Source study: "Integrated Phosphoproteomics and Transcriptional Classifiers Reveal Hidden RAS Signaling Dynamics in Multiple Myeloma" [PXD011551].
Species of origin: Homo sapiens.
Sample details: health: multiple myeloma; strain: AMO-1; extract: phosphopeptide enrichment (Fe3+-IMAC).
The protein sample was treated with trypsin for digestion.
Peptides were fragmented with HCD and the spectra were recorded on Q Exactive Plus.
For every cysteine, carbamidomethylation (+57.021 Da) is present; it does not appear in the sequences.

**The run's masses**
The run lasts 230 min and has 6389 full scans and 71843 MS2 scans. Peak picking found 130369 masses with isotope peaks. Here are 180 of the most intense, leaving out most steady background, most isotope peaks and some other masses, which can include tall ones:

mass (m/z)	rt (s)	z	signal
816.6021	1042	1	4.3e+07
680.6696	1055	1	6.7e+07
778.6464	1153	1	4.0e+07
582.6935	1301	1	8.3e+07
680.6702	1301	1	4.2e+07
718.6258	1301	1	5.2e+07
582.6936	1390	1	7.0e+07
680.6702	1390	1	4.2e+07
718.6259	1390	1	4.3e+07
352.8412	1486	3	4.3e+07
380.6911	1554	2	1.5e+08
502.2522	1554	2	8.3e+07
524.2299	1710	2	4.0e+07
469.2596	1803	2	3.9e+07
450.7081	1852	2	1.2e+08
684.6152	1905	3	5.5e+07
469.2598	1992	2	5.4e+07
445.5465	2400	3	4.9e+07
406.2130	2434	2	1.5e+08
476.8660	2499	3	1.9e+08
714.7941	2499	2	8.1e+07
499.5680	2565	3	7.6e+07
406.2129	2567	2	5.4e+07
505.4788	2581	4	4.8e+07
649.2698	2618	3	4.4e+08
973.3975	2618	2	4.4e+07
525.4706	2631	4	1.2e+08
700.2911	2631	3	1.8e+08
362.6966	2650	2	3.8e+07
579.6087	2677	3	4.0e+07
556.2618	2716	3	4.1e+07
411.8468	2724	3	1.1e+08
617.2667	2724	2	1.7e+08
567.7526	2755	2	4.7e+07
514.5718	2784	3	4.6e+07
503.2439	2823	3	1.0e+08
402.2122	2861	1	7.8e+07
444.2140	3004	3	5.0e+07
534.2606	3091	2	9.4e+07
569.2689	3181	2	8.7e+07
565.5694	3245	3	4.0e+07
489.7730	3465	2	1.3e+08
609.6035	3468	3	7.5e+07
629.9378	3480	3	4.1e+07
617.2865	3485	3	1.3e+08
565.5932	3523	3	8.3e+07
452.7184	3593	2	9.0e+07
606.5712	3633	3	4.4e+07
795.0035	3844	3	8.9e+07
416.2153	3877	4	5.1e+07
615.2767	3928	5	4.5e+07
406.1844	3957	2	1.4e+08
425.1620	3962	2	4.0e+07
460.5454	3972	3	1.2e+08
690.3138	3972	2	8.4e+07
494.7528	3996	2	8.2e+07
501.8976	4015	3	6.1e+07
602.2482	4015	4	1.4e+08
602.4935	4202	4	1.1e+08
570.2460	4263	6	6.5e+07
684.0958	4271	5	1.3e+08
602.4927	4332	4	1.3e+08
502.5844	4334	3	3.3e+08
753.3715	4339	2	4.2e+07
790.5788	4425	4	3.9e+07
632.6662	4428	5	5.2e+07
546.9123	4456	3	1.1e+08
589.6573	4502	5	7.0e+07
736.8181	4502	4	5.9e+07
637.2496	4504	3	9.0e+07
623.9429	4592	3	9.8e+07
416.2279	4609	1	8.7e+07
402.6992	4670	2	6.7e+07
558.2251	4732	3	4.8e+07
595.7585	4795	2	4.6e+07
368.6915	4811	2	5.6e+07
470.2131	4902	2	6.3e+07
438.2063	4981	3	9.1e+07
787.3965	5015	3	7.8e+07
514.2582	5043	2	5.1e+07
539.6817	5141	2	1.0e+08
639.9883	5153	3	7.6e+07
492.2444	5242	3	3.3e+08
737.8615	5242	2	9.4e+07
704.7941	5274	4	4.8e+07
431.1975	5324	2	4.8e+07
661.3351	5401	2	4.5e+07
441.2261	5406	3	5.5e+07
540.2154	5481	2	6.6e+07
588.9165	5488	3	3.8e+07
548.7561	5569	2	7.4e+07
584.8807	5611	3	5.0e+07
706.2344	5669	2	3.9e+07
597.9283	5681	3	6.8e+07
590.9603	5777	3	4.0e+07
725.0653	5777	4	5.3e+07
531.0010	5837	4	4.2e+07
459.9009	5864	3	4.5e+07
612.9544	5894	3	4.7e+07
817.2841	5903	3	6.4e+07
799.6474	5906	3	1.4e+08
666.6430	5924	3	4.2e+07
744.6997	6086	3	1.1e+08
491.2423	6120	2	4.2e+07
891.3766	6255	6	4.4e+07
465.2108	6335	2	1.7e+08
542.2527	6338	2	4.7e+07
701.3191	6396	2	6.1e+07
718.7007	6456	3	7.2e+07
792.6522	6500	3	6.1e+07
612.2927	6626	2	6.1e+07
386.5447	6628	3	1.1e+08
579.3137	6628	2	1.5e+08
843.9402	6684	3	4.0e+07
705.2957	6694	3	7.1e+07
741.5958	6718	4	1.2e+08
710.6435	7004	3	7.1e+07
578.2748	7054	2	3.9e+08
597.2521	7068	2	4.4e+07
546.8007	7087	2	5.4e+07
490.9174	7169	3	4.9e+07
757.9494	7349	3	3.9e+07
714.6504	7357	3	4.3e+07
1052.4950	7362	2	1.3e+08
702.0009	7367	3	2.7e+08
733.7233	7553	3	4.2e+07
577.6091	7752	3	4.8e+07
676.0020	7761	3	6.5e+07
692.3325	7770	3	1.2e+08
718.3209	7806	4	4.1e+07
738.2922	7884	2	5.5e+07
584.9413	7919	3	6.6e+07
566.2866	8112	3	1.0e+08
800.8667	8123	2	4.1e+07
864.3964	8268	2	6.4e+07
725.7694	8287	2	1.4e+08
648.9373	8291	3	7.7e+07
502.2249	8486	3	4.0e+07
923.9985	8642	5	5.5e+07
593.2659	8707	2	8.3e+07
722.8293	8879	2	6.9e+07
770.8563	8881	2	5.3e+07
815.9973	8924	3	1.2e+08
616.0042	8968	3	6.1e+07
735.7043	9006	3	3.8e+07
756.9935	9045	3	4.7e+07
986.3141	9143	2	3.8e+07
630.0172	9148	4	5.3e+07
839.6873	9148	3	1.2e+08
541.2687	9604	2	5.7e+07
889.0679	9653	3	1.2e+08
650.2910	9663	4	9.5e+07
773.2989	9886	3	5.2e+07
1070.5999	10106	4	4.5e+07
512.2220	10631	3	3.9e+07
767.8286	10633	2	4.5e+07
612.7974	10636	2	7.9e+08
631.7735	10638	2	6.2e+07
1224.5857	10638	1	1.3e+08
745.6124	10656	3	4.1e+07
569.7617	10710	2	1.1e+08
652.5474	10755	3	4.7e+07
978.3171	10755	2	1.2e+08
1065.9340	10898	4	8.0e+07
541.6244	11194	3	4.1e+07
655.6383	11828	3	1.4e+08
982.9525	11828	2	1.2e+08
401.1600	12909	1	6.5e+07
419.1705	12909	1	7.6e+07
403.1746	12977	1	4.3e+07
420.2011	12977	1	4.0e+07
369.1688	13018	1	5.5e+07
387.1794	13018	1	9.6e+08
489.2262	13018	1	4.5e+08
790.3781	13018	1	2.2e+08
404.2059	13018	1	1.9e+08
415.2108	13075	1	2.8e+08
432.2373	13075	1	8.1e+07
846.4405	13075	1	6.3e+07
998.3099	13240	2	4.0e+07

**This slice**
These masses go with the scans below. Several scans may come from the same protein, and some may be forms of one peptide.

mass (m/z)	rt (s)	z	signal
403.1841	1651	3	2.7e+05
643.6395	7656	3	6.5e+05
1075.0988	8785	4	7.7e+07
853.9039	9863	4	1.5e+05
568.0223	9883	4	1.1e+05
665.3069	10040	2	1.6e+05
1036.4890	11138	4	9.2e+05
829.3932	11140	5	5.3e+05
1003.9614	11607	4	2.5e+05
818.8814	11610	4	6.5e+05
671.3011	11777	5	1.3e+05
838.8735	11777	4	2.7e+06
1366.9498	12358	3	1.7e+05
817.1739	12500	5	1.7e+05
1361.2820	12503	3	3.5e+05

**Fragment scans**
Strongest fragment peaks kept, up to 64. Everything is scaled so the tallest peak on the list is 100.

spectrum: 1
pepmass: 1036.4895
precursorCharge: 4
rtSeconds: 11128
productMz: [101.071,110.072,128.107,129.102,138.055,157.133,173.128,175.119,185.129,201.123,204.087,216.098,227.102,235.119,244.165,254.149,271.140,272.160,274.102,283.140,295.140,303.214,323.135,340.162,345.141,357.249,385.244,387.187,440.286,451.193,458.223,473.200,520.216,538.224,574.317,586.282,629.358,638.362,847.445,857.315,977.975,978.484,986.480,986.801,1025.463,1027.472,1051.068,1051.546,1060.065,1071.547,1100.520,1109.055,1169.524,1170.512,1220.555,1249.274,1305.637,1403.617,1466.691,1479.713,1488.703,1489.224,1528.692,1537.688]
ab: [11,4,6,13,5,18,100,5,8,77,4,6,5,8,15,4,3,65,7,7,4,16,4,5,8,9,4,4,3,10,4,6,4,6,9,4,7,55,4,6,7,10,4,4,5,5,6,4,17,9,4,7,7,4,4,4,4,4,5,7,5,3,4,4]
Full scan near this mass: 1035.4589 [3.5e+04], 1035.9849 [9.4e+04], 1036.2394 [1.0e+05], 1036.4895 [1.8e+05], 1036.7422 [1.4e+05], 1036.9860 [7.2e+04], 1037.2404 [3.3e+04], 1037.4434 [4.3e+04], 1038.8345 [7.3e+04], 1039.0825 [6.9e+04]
Rank 1: TVAISDAAQLPHDYCTT[Phospho]PGGTLFSTT[Phospho]PGGTRIIYDRK picked at isotope +2
Confidence: very low
Competing matches: TVAISDAAQLPHDYCTT[Phospho]PGGTLFS[Phospho]TTPGGTRIIYDRK picked at isotope +2 [very low]; TVAIS[Phospho]DAAQLPHDYCTTPGGTLFSTT[Phospho]PGGTRIIYDRK picked at isotope +2 [very low]
Fragment annotation under the best match:
- y2+, 303.214
- y11++, 638.362
- y20++, 1109.055
- y26++, 1537.688
- y26+++, 1025.463
- b2+, 201.123
- b3+, 272.160
- b4+, 385.244
- y1-H2O+, 129.102
- y11-H2O++, 629.358
- y20-H3PO4++, 1060.065
- b3-H2O+, 254.149
- a2+, 173.128
- a3+, 244.165
- a4+, 357.249
- int. AI-CO, 157.133
- int. AI, 185.129
- int. GGT, 216.098
- int. PH, 235.119
- int. AAQ, 271.140
- int. SDA, 274.102
- int. SDAA, 345.141
- int. AISD, 387.187
- Imm-Q, 101.071
- Imm-H, 110.072

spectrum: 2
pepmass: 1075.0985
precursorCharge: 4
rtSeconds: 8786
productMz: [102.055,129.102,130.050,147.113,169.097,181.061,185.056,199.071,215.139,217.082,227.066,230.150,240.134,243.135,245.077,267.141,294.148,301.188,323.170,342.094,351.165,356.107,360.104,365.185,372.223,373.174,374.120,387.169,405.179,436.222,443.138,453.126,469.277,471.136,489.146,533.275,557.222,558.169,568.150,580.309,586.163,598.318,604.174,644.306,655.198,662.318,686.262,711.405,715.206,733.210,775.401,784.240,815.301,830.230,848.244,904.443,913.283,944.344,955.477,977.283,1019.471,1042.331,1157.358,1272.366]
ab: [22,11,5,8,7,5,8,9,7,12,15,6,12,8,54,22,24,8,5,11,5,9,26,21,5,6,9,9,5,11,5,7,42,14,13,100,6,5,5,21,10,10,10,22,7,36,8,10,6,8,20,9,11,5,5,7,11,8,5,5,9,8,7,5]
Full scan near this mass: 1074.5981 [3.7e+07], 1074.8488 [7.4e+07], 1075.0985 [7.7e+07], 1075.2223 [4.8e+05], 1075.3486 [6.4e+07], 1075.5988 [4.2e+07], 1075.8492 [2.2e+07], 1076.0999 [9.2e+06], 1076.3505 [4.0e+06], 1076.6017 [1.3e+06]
Rank 1: unassigned

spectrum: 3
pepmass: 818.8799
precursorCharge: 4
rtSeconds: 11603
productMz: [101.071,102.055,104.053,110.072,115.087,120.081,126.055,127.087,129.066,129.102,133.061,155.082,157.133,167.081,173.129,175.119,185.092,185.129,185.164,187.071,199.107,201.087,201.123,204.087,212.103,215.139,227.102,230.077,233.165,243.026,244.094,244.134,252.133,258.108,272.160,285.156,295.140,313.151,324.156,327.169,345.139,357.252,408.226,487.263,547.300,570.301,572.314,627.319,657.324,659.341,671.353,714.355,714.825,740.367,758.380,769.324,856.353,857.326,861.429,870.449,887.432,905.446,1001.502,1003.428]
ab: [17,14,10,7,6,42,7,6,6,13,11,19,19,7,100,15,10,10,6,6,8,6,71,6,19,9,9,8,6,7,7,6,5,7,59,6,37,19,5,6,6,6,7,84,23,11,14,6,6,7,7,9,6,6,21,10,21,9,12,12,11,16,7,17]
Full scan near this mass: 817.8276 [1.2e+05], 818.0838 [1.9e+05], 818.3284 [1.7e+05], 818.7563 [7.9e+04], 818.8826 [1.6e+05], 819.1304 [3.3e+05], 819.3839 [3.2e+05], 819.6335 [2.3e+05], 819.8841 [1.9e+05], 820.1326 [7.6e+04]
Rank 1: TVAISDAAQLPHDYCTTPGGTLFSTT[Phospho]PGGTR
Confidence: moderate
Competing matches: TVAISDAAQLPHDYCTTPGGTLFST[Phospho]TPGGTR [very low]
Fragment annotation under the best match:
- y1+, 175.119
- y5+, 487.263
- y5++, 244.134
- y7+, 769.324
- y8+, 856.353
- y9+, 1003.428
- y14++, 714.825
- b2+, 201.123
- b3+, 272.160
- y6-H3PO4+, 570.301
- y7-H3PO4+, 671.353
- y8-H3PO4+, 758.380
- y9-H3PO4+, 905.446
- a2+, 173.129
- int. PG-CO, 127.087
- int. PG, 155.082
- int. AI-CO, 157.133
- int. AI, 185.129
- int. DA, 187.071
- int. TP, 199.107
- int. PGG, 212.103
- int. TL, 215.139
- int. DAA, 258.108
- int. TPGG, 313.151
- int. SDAA, 345.139
- Imm-Q, 101.071
- Imm-H, 110.072
- Imm-F, 120.081

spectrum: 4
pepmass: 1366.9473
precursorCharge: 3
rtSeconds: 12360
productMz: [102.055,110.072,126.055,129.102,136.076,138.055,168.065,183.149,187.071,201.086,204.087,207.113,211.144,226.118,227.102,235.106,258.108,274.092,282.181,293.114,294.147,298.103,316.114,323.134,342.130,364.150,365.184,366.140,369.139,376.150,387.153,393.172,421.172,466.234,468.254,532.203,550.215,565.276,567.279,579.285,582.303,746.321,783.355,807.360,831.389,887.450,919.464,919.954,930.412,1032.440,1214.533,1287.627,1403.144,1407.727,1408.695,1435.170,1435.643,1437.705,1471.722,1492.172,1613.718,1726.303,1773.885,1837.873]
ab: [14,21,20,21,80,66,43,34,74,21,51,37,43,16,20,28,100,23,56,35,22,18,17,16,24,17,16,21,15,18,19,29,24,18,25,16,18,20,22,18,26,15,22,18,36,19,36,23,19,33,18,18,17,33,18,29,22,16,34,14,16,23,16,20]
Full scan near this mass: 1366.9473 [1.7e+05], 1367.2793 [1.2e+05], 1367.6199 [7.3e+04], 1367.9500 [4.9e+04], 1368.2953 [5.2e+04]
Rank 1: GEAYEPLAWNPEES[Phospho]TGGPHSAPPTAPSPFLFSETTAM[Oxidation]K picked at isotope +1
Confidence: low
Competing matches: GEAYEPLAWNPEESTGGPHS[Phospho]APPTAPSPFLFSETTAM[Oxidation]K picked at isotope +1 [very low]; GEAYEPLAWNPEEST[Phospho]GGPHSAPPTAPSPFLFSETTAM[Oxidation]K picked at isotope +1 [very low]
Fragment annotation under the best match:
- y2+, 294.147
- y3+, 365.184
- y4+, 466.234
- y5+, 567.279
- y7+, 783.355
- y8+, 930.412
- y11+, 1287.627
- y13+, 1471.722
- y17+, 1837.873
- y17++, 919.464
- y27++, 1435.643
- y32++, 1726.303
- b2+, 187.071
- b3+, 258.108
- b4+, 421.172
- b5+, 550.215
- b8+, 831.389
- y1-H2O+, 129.102
- y17-CH4SO++, 887.450
- y28-H3PO4++, 1435.170
- y29-H3PO4++, 1492.172
- b5-H2O+, 532.203
- int. PLA, 282.181
- int. EAY, 364.150
- int. PLAWN, 582.303
- Imm-E, 102.055
- Imm-H, 110.072
- Imm-Y, 136.076

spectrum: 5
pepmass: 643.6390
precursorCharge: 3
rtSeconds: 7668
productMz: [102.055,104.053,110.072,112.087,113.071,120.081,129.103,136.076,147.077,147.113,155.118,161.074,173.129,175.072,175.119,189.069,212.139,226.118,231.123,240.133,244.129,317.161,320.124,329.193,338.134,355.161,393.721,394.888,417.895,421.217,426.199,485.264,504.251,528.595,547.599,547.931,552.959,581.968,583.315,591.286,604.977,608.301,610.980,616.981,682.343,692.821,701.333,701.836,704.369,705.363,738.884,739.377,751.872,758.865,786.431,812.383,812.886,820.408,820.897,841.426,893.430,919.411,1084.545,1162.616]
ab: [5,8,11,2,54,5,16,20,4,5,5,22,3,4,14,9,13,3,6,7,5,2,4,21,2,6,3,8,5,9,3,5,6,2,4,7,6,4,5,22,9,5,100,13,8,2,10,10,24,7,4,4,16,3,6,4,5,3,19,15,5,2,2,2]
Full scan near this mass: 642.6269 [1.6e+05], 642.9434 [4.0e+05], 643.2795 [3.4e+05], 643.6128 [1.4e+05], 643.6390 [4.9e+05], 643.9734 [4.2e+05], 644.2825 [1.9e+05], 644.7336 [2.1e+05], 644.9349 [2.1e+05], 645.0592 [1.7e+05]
Rank 1: no peptide assigned

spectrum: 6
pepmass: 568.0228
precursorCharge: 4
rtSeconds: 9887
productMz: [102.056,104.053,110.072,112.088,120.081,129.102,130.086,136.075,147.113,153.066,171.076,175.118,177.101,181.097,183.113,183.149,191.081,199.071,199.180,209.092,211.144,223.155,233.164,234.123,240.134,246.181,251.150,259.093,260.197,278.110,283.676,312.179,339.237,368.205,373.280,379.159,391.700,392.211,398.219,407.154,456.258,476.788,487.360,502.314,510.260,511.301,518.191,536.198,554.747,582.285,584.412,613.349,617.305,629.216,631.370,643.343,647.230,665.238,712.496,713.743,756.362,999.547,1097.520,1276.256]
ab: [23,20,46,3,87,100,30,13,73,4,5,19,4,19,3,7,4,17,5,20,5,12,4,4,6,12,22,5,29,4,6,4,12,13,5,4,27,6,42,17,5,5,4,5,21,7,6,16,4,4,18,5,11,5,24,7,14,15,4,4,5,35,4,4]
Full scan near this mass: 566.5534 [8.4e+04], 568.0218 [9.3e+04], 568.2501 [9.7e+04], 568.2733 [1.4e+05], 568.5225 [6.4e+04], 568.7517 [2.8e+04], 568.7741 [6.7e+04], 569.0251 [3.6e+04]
Rank 1: FLHIMEDDS[Phospho]MEEKPLKVK
Confidence: high
Fragment annotation:
- y1+, 147.113
- y2+, 246.181
- y4+, 487.360
- y5+, 584.412
- b3+, 398.219
- b4+, 511.301
- y1-H2O+, 129.102
- y1-NH3+, 130.086
- y11-H3PO4++, 643.343
- a2+, 233.164
- int. KPL, 339.237
- Imm-E, 102.056
- Imm-M, 104.053
- Imm-H, 110.072
- Imm-F, 120.081

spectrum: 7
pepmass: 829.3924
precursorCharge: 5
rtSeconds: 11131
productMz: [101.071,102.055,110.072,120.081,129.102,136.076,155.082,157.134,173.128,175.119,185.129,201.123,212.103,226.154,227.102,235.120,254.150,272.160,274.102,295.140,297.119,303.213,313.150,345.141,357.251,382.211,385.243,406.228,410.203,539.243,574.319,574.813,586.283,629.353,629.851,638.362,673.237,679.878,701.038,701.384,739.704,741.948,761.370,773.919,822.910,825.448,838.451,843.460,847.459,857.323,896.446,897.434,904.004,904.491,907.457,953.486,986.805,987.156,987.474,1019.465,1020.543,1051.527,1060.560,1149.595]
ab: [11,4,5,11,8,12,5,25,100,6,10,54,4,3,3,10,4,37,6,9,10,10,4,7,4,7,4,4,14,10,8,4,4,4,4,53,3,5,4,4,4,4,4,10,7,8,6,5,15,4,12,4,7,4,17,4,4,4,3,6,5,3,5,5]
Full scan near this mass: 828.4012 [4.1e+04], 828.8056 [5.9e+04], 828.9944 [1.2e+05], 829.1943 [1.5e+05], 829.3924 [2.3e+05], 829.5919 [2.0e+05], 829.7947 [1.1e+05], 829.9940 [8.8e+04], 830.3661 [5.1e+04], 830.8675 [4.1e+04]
Rank 1: TVAISDAAQLPHDYCTT[Phospho]PGGTLFSTT[Phospho]PGGTRIIYDRK picked at isotope +2
Confidence: very low
Competing matches: TVAIS[Phospho]DAAQLPHDYCTTPGGTLFSTT[Phospho]PGGTRIIYDRK picked at isotope +2 [very low]; TVAISDAAQLPHDYCT[Phospho]TPGGTLFSTT[Phospho]PGGTRIIYDRK picked at isotope +2 [very low]; TVAISDAAQLPHDYCTTPGGT[Phospho]LFSTT[Phospho]PGGTRIIYDRK picked at isotope +2 [very low]
Fragment annotation under the best match:
- y2+, 303.213
- y11++, 638.362
- y14++, 822.910
- y15++, 896.446
- y20+++, 739.704
- b2+, 201.123
- b3+, 272.160
- b4+, 385.243
- y1-H2O+, 129.102
- y11-H2O++, 629.353
- y11-NH3++, 629.851
- y12-H3PO4++, 679.878
- y14-H3PO4++, 773.919
- y15-H3PO4++, 847.459
- y16-H3PO4++, 904.004
- y19-H2O++, 1051.527
- b3-H2O+, 254.150
- b10-NH3+, 953.486
- b20-H3PO4++, 1019.465
- a2+, 173.128
- a4+, 357.251
- int. PG, 155.082
- int. AI-CO, 157.134
- int. AI, 185.129
- int. PGG, 212.103
- int. PH, 235.120
- int. SDA, 274.102
- int. PGGT, 313.150
- int. SDAA, 345.141
- int. PHDYC, 673.237
- Imm-Q, 101.071
- Imm-H, 110.072
- Imm-F, 120.081
- Imm-Y, 136.076

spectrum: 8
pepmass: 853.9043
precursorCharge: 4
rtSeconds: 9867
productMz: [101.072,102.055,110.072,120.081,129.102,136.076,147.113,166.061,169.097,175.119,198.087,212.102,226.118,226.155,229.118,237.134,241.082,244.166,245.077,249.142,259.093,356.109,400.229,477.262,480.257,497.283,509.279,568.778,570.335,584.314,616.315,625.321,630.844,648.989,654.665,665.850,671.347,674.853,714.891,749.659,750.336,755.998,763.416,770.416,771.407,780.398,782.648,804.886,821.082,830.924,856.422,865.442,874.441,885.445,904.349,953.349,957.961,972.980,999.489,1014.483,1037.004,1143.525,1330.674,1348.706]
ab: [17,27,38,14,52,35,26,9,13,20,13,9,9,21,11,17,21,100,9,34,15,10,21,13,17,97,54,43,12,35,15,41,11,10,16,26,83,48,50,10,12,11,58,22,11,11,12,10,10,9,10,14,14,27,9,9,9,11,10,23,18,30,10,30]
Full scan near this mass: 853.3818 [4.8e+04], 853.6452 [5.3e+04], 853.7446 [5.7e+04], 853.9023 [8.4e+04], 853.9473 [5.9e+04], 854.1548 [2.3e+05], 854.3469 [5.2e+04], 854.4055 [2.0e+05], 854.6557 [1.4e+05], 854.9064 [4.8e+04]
Rank 1: EPGRPTPTYHLVPNTSQS[Phospho]QVEEDVSSPPQR
Confidence: low
Competing matches: EPGRPTPTYHLVPNTS[Phospho]QSQVEEDVSSPPQR [very low]
Fragment annotation under the best match:
- y1+, 175.119
- y3+, 400.229
- y4+, 497.283
- y4++, 249.142
- y5+, 584.314
- y6+, 671.347
- y7+, 770.416
- y8+, 885.445
- y9+, 1014.483
- y10+, 1143.525
- b9+, 999.489
- b10++, 568.778
- b11++, 625.321
- b12+, 1348.706
- b12++, 674.853
- b14++, 780.398
- b15++, 830.924
- b16++, 874.441
- y4-NH3+, 480.257
- b4-NH3++, 212.102
- b11-H2O++, 616.315
- b12-H2O++, 665.850
- b16-H2O++, 865.442
- b18-H3PO4++, 972.980
- b19-H3PO4++, 1037.004
- a1+, 102.055
- int. PQ, 226.118
- int. VE, 229.118
- int. EE-H2O, 241.082
- int. ED, 245.077
- int. EE, 259.093
- int. PGRPT, 509.279
- Imm-Q, 101.072
- Imm-H, 110.072
- Imm-Y, 136.076

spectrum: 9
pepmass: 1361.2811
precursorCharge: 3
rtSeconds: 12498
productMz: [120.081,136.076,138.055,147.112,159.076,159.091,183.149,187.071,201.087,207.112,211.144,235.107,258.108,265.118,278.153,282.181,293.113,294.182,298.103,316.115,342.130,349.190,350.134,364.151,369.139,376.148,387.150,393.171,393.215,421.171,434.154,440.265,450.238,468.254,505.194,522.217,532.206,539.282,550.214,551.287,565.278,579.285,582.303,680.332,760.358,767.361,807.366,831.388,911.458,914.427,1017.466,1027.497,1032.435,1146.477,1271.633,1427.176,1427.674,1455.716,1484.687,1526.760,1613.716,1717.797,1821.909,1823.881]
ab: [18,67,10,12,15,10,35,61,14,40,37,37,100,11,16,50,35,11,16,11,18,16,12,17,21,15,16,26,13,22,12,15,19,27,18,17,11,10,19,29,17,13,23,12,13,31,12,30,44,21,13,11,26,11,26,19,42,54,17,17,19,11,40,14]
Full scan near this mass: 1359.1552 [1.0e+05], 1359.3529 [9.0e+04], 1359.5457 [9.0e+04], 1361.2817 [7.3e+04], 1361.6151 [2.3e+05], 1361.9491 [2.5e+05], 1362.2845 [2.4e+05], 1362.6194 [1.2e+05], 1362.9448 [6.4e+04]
Rank 1: GEAYEPLAWNPEES[Phospho]TGGPHSAPPTAPSPFLFSETTAMK
Confidence: low
Competing matches: GEAYEPLAWNPEEST[Phospho]GGPHSAPPTAPSPFLFSETTAMK [very low]; GEAYEPLAWNPEESTGGPHS[Phospho]APPTAPSPFLFSETTAMK [very low]
Fragment annotation under the best match:
- y1+, 147.112
- y2+, 278.153
- y3+, 349.190
- y4+, 450.238
- y5+, 551.287
- y6+, 680.332
- y7+, 767.361
- y8+, 914.427
- y11+, 1271.633
- y13+, 1455.716
- y14+, 1526.760
- y17+, 1821.909
- y17++, 911.458
- b2+, 187.071
- b3+, 258.108
- b4+, 421.171
- b5+, 550.214
- b8+, 831.388
- b9+, 1017.466
- y10-NH3++, 579.285
- y28-H3PO4++, 1427.176
- b5-H2O+, 532.206
- a2+, 159.076
- a5+, 522.217
- int. PL-CO, 183.149
- int. EA, 201.087
- int. AY-CO, 207.112
- int. PL, 211.144
- int. AY, 235.107
- int. YE-CO, 265.118
- int. PLA, 282.181
- int. YE, 293.113
- int. EAY, 364.151
- int. PLAWN, 582.303
- Imm-F, 120.081
- Imm-Y, 136.076
- Imm-W, 159.091
- y28-H3PO4++ isotope, 1427.674

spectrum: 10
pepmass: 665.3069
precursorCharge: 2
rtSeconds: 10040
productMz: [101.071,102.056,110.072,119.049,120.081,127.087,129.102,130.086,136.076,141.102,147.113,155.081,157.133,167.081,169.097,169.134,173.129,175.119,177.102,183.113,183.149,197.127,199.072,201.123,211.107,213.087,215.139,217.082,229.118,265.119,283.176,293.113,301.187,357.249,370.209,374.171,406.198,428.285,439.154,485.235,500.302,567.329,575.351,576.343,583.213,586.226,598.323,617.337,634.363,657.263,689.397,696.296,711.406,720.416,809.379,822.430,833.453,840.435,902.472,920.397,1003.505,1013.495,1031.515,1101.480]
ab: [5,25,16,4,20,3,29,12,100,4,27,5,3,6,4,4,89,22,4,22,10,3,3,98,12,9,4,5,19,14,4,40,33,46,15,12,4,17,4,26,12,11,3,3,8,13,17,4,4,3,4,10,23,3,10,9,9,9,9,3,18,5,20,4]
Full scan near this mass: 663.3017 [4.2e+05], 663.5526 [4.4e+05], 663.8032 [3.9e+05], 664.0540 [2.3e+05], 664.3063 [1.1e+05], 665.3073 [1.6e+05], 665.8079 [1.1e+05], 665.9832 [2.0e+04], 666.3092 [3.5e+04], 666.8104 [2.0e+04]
Rank 1: SLES[Phospho]GSNFAPLK
Confidence: very high
Fragment annotation:
- y1+, 147.113
- y3+, 357.249
- y4+, 428.285
- y5+, 575.351
- y6+, 689.397
- y8+, 833.453
- b2+, 201.123
- y1-H2O+, 129.102
- y1-NH3+, 130.086
- y9-H3PO4+, 902.472
- y10-H3PO4+, 1031.515
- b2-H2O+, 183.113
- a2+, 173.129
- Imm-E, 102.056
- Imm-F, 120.081
Probably mixed in: EVYELLDS[Phospho]PGK/2 at m/z 665.30, with b2+ 229.118, y3+ 301.187, y5+ 583.213, y6+ 696.296, y7+ 809.379, y9+ 1101.480

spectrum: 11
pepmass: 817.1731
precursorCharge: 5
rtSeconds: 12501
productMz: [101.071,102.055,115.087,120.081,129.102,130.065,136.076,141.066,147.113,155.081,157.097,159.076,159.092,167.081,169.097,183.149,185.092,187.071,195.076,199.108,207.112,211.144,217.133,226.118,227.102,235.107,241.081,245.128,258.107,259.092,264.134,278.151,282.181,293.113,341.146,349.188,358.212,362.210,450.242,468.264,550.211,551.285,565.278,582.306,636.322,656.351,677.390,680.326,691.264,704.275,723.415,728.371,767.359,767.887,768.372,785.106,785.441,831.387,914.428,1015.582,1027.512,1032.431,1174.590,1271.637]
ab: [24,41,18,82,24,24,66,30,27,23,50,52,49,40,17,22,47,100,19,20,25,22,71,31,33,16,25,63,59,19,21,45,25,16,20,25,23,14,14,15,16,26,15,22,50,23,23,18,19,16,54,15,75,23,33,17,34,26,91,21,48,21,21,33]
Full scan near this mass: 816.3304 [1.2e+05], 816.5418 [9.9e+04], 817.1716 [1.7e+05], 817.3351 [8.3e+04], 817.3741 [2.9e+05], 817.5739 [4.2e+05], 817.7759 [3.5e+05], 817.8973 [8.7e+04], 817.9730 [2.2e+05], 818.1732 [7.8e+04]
Rank 1: GEAYEPLAWNPEES[Phospho]TGGPHSAPPTAPSPFLFSETTAMK
Confidence: very low
Competing matches: GEAYEPLAWNPEESTGGPHS[Phospho]APPTAPSPFLFSETTAMK [very low]; GEAYEPLAWNPEEST[Phospho]GGPHSAPPTAPSPFLFSETTAMK [very low]; GEAYEPLAWNPEESTGGPHSAPPT[Phospho]APSPFLFSETTAMK [very low]
Fragment annotation under the best match:
- y1+, 147.113
- y2+, 278.151
- y3+, 349.188
- y4+, 450.242
- y5+, 551.285
- y6+, 680.326
- y7+, 767.359
- y8+, 914.428
- y9+, 1027.512
- y10+, 1174.590
- y11+, 1271.637
- y11++, 636.322
- y13++, 728.371
- b2+, 187.071
- b3+, 258.107
- b5+, 550.211
- b8+, 831.387
- y1-H2O+, 129.102
- a2+, 159.076
- int. GP, 155.081
- int. PS-CO, 157.097
- int. PS-H2O, 167.081
- int. AP, 169.097
- int. PL-CO, 183.149
- int. PS, 185.092
- int. PT, 199.108
- int. AY-CO, 207.112
- int. PL, 211.144
- int. PF-CO, 217.133
- int. EP, 227.102
- int. AY, 235.107
- int. EE-H2O, 241.081
- int. PF, 245.128
- int. EE, 259.092
- int. PLA, 282.181
- int. YE, 293.113
- int. NPE, 341.146
- int. PFL, 358.212
- int. PLAWN, 582.306
- Imm-E, 102.055
- Imm-F, 120.081
- Imm-Y, 136.076
- Imm-W, 159.092

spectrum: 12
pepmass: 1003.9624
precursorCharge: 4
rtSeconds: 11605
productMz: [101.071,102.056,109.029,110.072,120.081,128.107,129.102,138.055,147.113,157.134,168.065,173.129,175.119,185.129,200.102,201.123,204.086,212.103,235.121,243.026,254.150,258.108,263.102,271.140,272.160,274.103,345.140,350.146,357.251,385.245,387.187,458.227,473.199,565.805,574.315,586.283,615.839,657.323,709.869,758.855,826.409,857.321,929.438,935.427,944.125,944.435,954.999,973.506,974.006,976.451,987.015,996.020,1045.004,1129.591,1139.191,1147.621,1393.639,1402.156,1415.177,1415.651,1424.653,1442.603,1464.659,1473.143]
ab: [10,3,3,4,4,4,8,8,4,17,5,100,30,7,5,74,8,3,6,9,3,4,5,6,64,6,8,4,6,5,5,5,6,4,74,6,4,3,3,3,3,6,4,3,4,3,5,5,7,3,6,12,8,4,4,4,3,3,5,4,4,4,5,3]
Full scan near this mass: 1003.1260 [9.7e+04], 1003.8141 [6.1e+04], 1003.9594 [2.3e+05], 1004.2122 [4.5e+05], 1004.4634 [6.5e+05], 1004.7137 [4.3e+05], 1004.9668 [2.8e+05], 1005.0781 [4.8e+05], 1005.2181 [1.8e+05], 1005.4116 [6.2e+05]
Rank 1: TVAISDAAQLPHDYCTT[Phospho]PGGTLFSTT[Phospho]PGGTRIIYDR
Confidence: very low
Competing matches: TVAIS[Phospho]DAAQLPHDYCTTPGGTLFSTT[Phospho]PGGTRIIYDR [very low]; TVAISDAAQLPHDYCTT[Phospho]PGGTLFS[Phospho]TTPGGTRIIYDR [very low]; TVAISDAAQLPHDYCT[Phospho]TPGGTLFSTT[Phospho]PGGTRIIYDR [very low]
Fragment annotation under the best match:
- y1+, 175.119
- y10+, 1147.621
- y10++, 574.315
- y13++, 758.855
- y19++, 1045.004
- b2+, 201.123
- b3+, 272.160
- b4+, 385.245
- y10-NH3++, 565.805
- y11-H3PO4++, 615.839
- y13-H3PO4++, 709.869
- y19-H3PO4++, 996.020
- y25-H3PO4++, 1424.653
- b3-H2O+, 254.150
- a2+, 173.129
- a4+, 357.251
- int. AI-CO, 157.134
- int. AI, 185.129
- int. AQ, 200.102
- int. PGG, 212.103
- int. DAA, 258.108
- int. AAQ, 271.140
- int. SDA, 274.103
- int. SDAA, 345.140
- int. PHD, 350.146
- int. AISD, 387.187
- Imm-Q, 101.071
- Imm-H, 110.072
- Imm-F, 120.081

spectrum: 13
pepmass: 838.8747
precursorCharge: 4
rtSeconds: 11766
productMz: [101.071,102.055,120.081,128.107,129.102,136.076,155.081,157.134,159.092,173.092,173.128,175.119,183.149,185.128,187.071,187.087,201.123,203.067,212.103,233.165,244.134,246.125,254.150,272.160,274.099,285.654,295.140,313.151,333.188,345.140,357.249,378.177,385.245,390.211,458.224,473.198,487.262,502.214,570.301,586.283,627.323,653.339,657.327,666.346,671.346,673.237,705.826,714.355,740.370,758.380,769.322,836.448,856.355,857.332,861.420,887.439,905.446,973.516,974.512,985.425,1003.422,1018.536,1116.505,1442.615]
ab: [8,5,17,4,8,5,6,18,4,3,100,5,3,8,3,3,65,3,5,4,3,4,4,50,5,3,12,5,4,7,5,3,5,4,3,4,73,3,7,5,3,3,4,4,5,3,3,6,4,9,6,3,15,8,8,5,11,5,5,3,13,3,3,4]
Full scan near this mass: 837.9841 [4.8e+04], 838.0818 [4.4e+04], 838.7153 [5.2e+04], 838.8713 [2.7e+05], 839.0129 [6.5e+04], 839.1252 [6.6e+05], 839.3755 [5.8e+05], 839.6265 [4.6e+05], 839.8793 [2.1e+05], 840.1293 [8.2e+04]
Rank 1: TVAISDAAQLPHDYCTT[Phospho]PGGTLFSTT[Phospho]PGGTR
Confidence: low
Competing matches: TVAIS[Phospho]DAAQLPHDYCTTPGGTLFSTT[Phospho]PGGTR [very low]; TVAISDAAQLPHDYCT[Phospho]TPGGTLFSTT[Phospho]PGGTR [very low]; TVAISDAAQLPHDYCTTPGGT[Phospho]LFSTT[Phospho]PGGTR [very low]
Fragment annotation under the best match:
- y1+, 175.119
- y3+, 333.188
- y4+, 390.211
- y5+, 487.262
- y5++, 244.134
- y7+, 769.322
- y8+, 856.355
- y9+, 1003.422
- y9++, 502.214
- y10+, 1116.505
- b2+, 201.123
- b3+, 272.160
- b4+, 385.245
- y6-H3PO4+, 570.301
- y6-H3PO4++, 285.654
- y7-H3PO4+, 671.346
- y8-H3PO4+, 758.380
- y9-H3PO4+, 905.446
- y10-H3PO4+, 1018.536
- y14-H2O++, 705.826
- b3-H2O+, 254.150
- a2+, 173.128
- a4+, 357.249
- int. PG, 155.081
- int. AI-CO, 157.134
- int. AI, 185.128
- int. DA, 187.071
- int. SD, 203.067
- int. PGG, 212.103
- int. PGGT, 313.151
- int. SDAA, 345.140
- int. PHDYC, 673.237
- Imm-Q, 101.071
- Imm-F, 120.081
- Imm-Y, 136.076

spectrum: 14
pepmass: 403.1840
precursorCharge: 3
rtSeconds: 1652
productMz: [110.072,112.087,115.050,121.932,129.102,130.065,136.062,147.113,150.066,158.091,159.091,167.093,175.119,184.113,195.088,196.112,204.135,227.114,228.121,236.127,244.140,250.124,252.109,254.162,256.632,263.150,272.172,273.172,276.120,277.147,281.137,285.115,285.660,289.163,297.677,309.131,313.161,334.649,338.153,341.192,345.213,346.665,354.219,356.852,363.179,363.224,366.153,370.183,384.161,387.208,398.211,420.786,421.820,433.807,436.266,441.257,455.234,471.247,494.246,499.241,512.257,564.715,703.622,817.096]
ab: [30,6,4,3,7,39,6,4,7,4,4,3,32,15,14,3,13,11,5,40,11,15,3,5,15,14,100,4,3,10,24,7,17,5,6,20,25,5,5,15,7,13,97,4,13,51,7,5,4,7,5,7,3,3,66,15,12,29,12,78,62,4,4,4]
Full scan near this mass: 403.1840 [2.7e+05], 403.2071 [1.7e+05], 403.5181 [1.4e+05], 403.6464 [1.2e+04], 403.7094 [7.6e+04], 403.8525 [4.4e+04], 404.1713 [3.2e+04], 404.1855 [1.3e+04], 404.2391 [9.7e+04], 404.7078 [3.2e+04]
Rank 1: SRS[Phospho]WVGGGHGK
Confidence: very high
Fragment annotation:
- y1+, 147.113
- y2+, 204.135
- y3+, 341.192
- y4+, 398.211
- y5+, 455.234
- y5++, 228.121
- y6+, 512.257
- y6++, 256.632
- b2+, 244.140
- y1-H2O+, 129.102
- b2-NH3+, 227.114
- b3-H3PO4+, 313.161
- b4-H3PO4+, 499.241
- b4-H3PO4++, 250.124
- int. GGH, 252.109
- int. GGGH, 309.131
- Imm-H, 110.072
- Imm-R-NH3, 112.087
- Imm-W, 159.091

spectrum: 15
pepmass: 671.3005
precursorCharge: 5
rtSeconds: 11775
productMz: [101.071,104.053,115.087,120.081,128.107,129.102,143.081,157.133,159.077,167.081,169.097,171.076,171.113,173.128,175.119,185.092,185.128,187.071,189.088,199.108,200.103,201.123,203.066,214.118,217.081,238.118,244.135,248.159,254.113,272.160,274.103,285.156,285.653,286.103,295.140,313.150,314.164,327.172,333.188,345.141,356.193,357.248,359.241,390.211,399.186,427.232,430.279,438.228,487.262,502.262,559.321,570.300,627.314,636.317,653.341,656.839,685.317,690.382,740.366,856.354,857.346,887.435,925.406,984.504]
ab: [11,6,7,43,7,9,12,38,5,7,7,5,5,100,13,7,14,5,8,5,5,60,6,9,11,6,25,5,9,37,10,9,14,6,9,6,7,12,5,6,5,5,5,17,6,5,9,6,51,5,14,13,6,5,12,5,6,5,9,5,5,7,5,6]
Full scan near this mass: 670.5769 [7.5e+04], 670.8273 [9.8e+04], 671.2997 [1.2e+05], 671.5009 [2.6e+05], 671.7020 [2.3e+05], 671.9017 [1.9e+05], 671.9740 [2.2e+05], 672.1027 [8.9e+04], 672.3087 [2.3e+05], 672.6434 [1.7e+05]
Rank 1: TVAISDAAQLPHDYCTT[Phospho]PGGTLFSTT[Phospho]PGGTR
Confidence: very low
Competing matches: TVAIS[Phospho]DAAQLPHDYCTTPGGTLFSTT[Phospho]PGGTR [very low]; TVAISDAAQLPHDYCTTPGGT[Phospho]LFSTT[Phospho]PGGTR [very low]; TVAISDAAQLPHDYCT[Phospho]TPGGTLFSTT[Phospho]PGGTR [very low]
Fragment annotation under the best match:
- y1+, 175.119
- y3+, 333.188
- y4+, 390.211
- y5+, 487.262
- y5++, 244.135
- y8+, 856.354
- b2+, 201.123
- b3+, 272.160
- y6-H3PO4+, 570.300
- y6-H3PO4++, 285.653
- a2+, 173.128
- int. AA-CO, 115.087
- int. AA, 143.081
- int. AI-CO, 157.133
- int. GT, 159.077
- int. ST-H2O, 171.076
- int. VA, 171.113
- int. AI, 185.128
- int. DA, 187.071
- int. ST, 189.088
- int. AQ, 200.103
- int. SD, 203.066
- int. SDA, 274.103
- int. PGGT, 313.150
- int. SDAA, 345.141
- Imm-Q, 101.071
- Imm-F, 120.081

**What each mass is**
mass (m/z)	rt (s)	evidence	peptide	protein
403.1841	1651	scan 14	SRS[Phospho]WVGGGHGK	CLEC16A
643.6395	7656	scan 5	unknown	-
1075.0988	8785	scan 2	unknown	-
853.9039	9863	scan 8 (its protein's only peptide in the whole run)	EPGRPTPTYHLVPNTSQS[Phospho]QVEEDVSSPPQR (site uncertain)	SLC7A6 (rests on one peptide)
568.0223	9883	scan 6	FLHIMEDDS[Phospho]MEEKPLKVK	KDM5A
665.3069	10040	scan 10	SLES[Phospho]GSNFAPLK	TNFAIP3
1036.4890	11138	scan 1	TVAISDAAQLPHDYCTT[Phospho]PGGTLFSTT[Phospho]PGGTRIIYDRK picked at isotope +2 (only a guess)	EIF4EBP2, if the peptide is right
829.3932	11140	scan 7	TVAISDAAQLPHDYCTT[Phospho]PGGTLFSTT[Phospho]PGGTRIIYDRK picked at isotope +2 (only a guess)	EIF4EBP2, if the peptide is right
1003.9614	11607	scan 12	TVAISDAAQLPHDYCTT[Phospho]PGGTLFSTT[Phospho]PGGTRIIYDR (only a guess)	EIF4EBP2, if the peptide is right
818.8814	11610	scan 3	TVAISDAAQLPHDYCTTPGGTLFSTT[Phospho]PGGTR (site uncertain)	EIF4EBP2
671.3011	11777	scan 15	TVAISDAAQLPHDYCTT[Phospho]PGGTLFSTT[Phospho]PGGTR (site uncertain)	EIF4EBP2
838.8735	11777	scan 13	TVAISDAAQLPHDYCTT[Phospho]PGGTLFSTT[Phospho]PGGTR (site uncertain)	EIF4EBP2
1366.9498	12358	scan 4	GEAYEPLAWNPEES[Phospho]TGGPHSAPPTAPSPFLFSETTAM[Oxidation]K picked at isotope +1 (site uncertain)	TNFAIP3
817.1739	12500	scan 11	GEAYEPLAWNPEES[Phospho]TGGPHSAPPTAPSPFLFSETTAMK (only a guess)	TNFAIP3, if the peptide is right
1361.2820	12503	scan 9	GEAYEPLAWNPEES[Phospho]TGGPHSAPPTAPSPFLFSETTAMK (site uncertain)	TNFAIP3

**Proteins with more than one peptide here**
- Scans 4, 9 and 10: 2 peptides of Tumor necrosis factor alpha-induced protein 3 (TNFAIP3, P21580). These scans cover residues 217-228 and 440-477 of its 790 residues. Scan 11 may belong here too.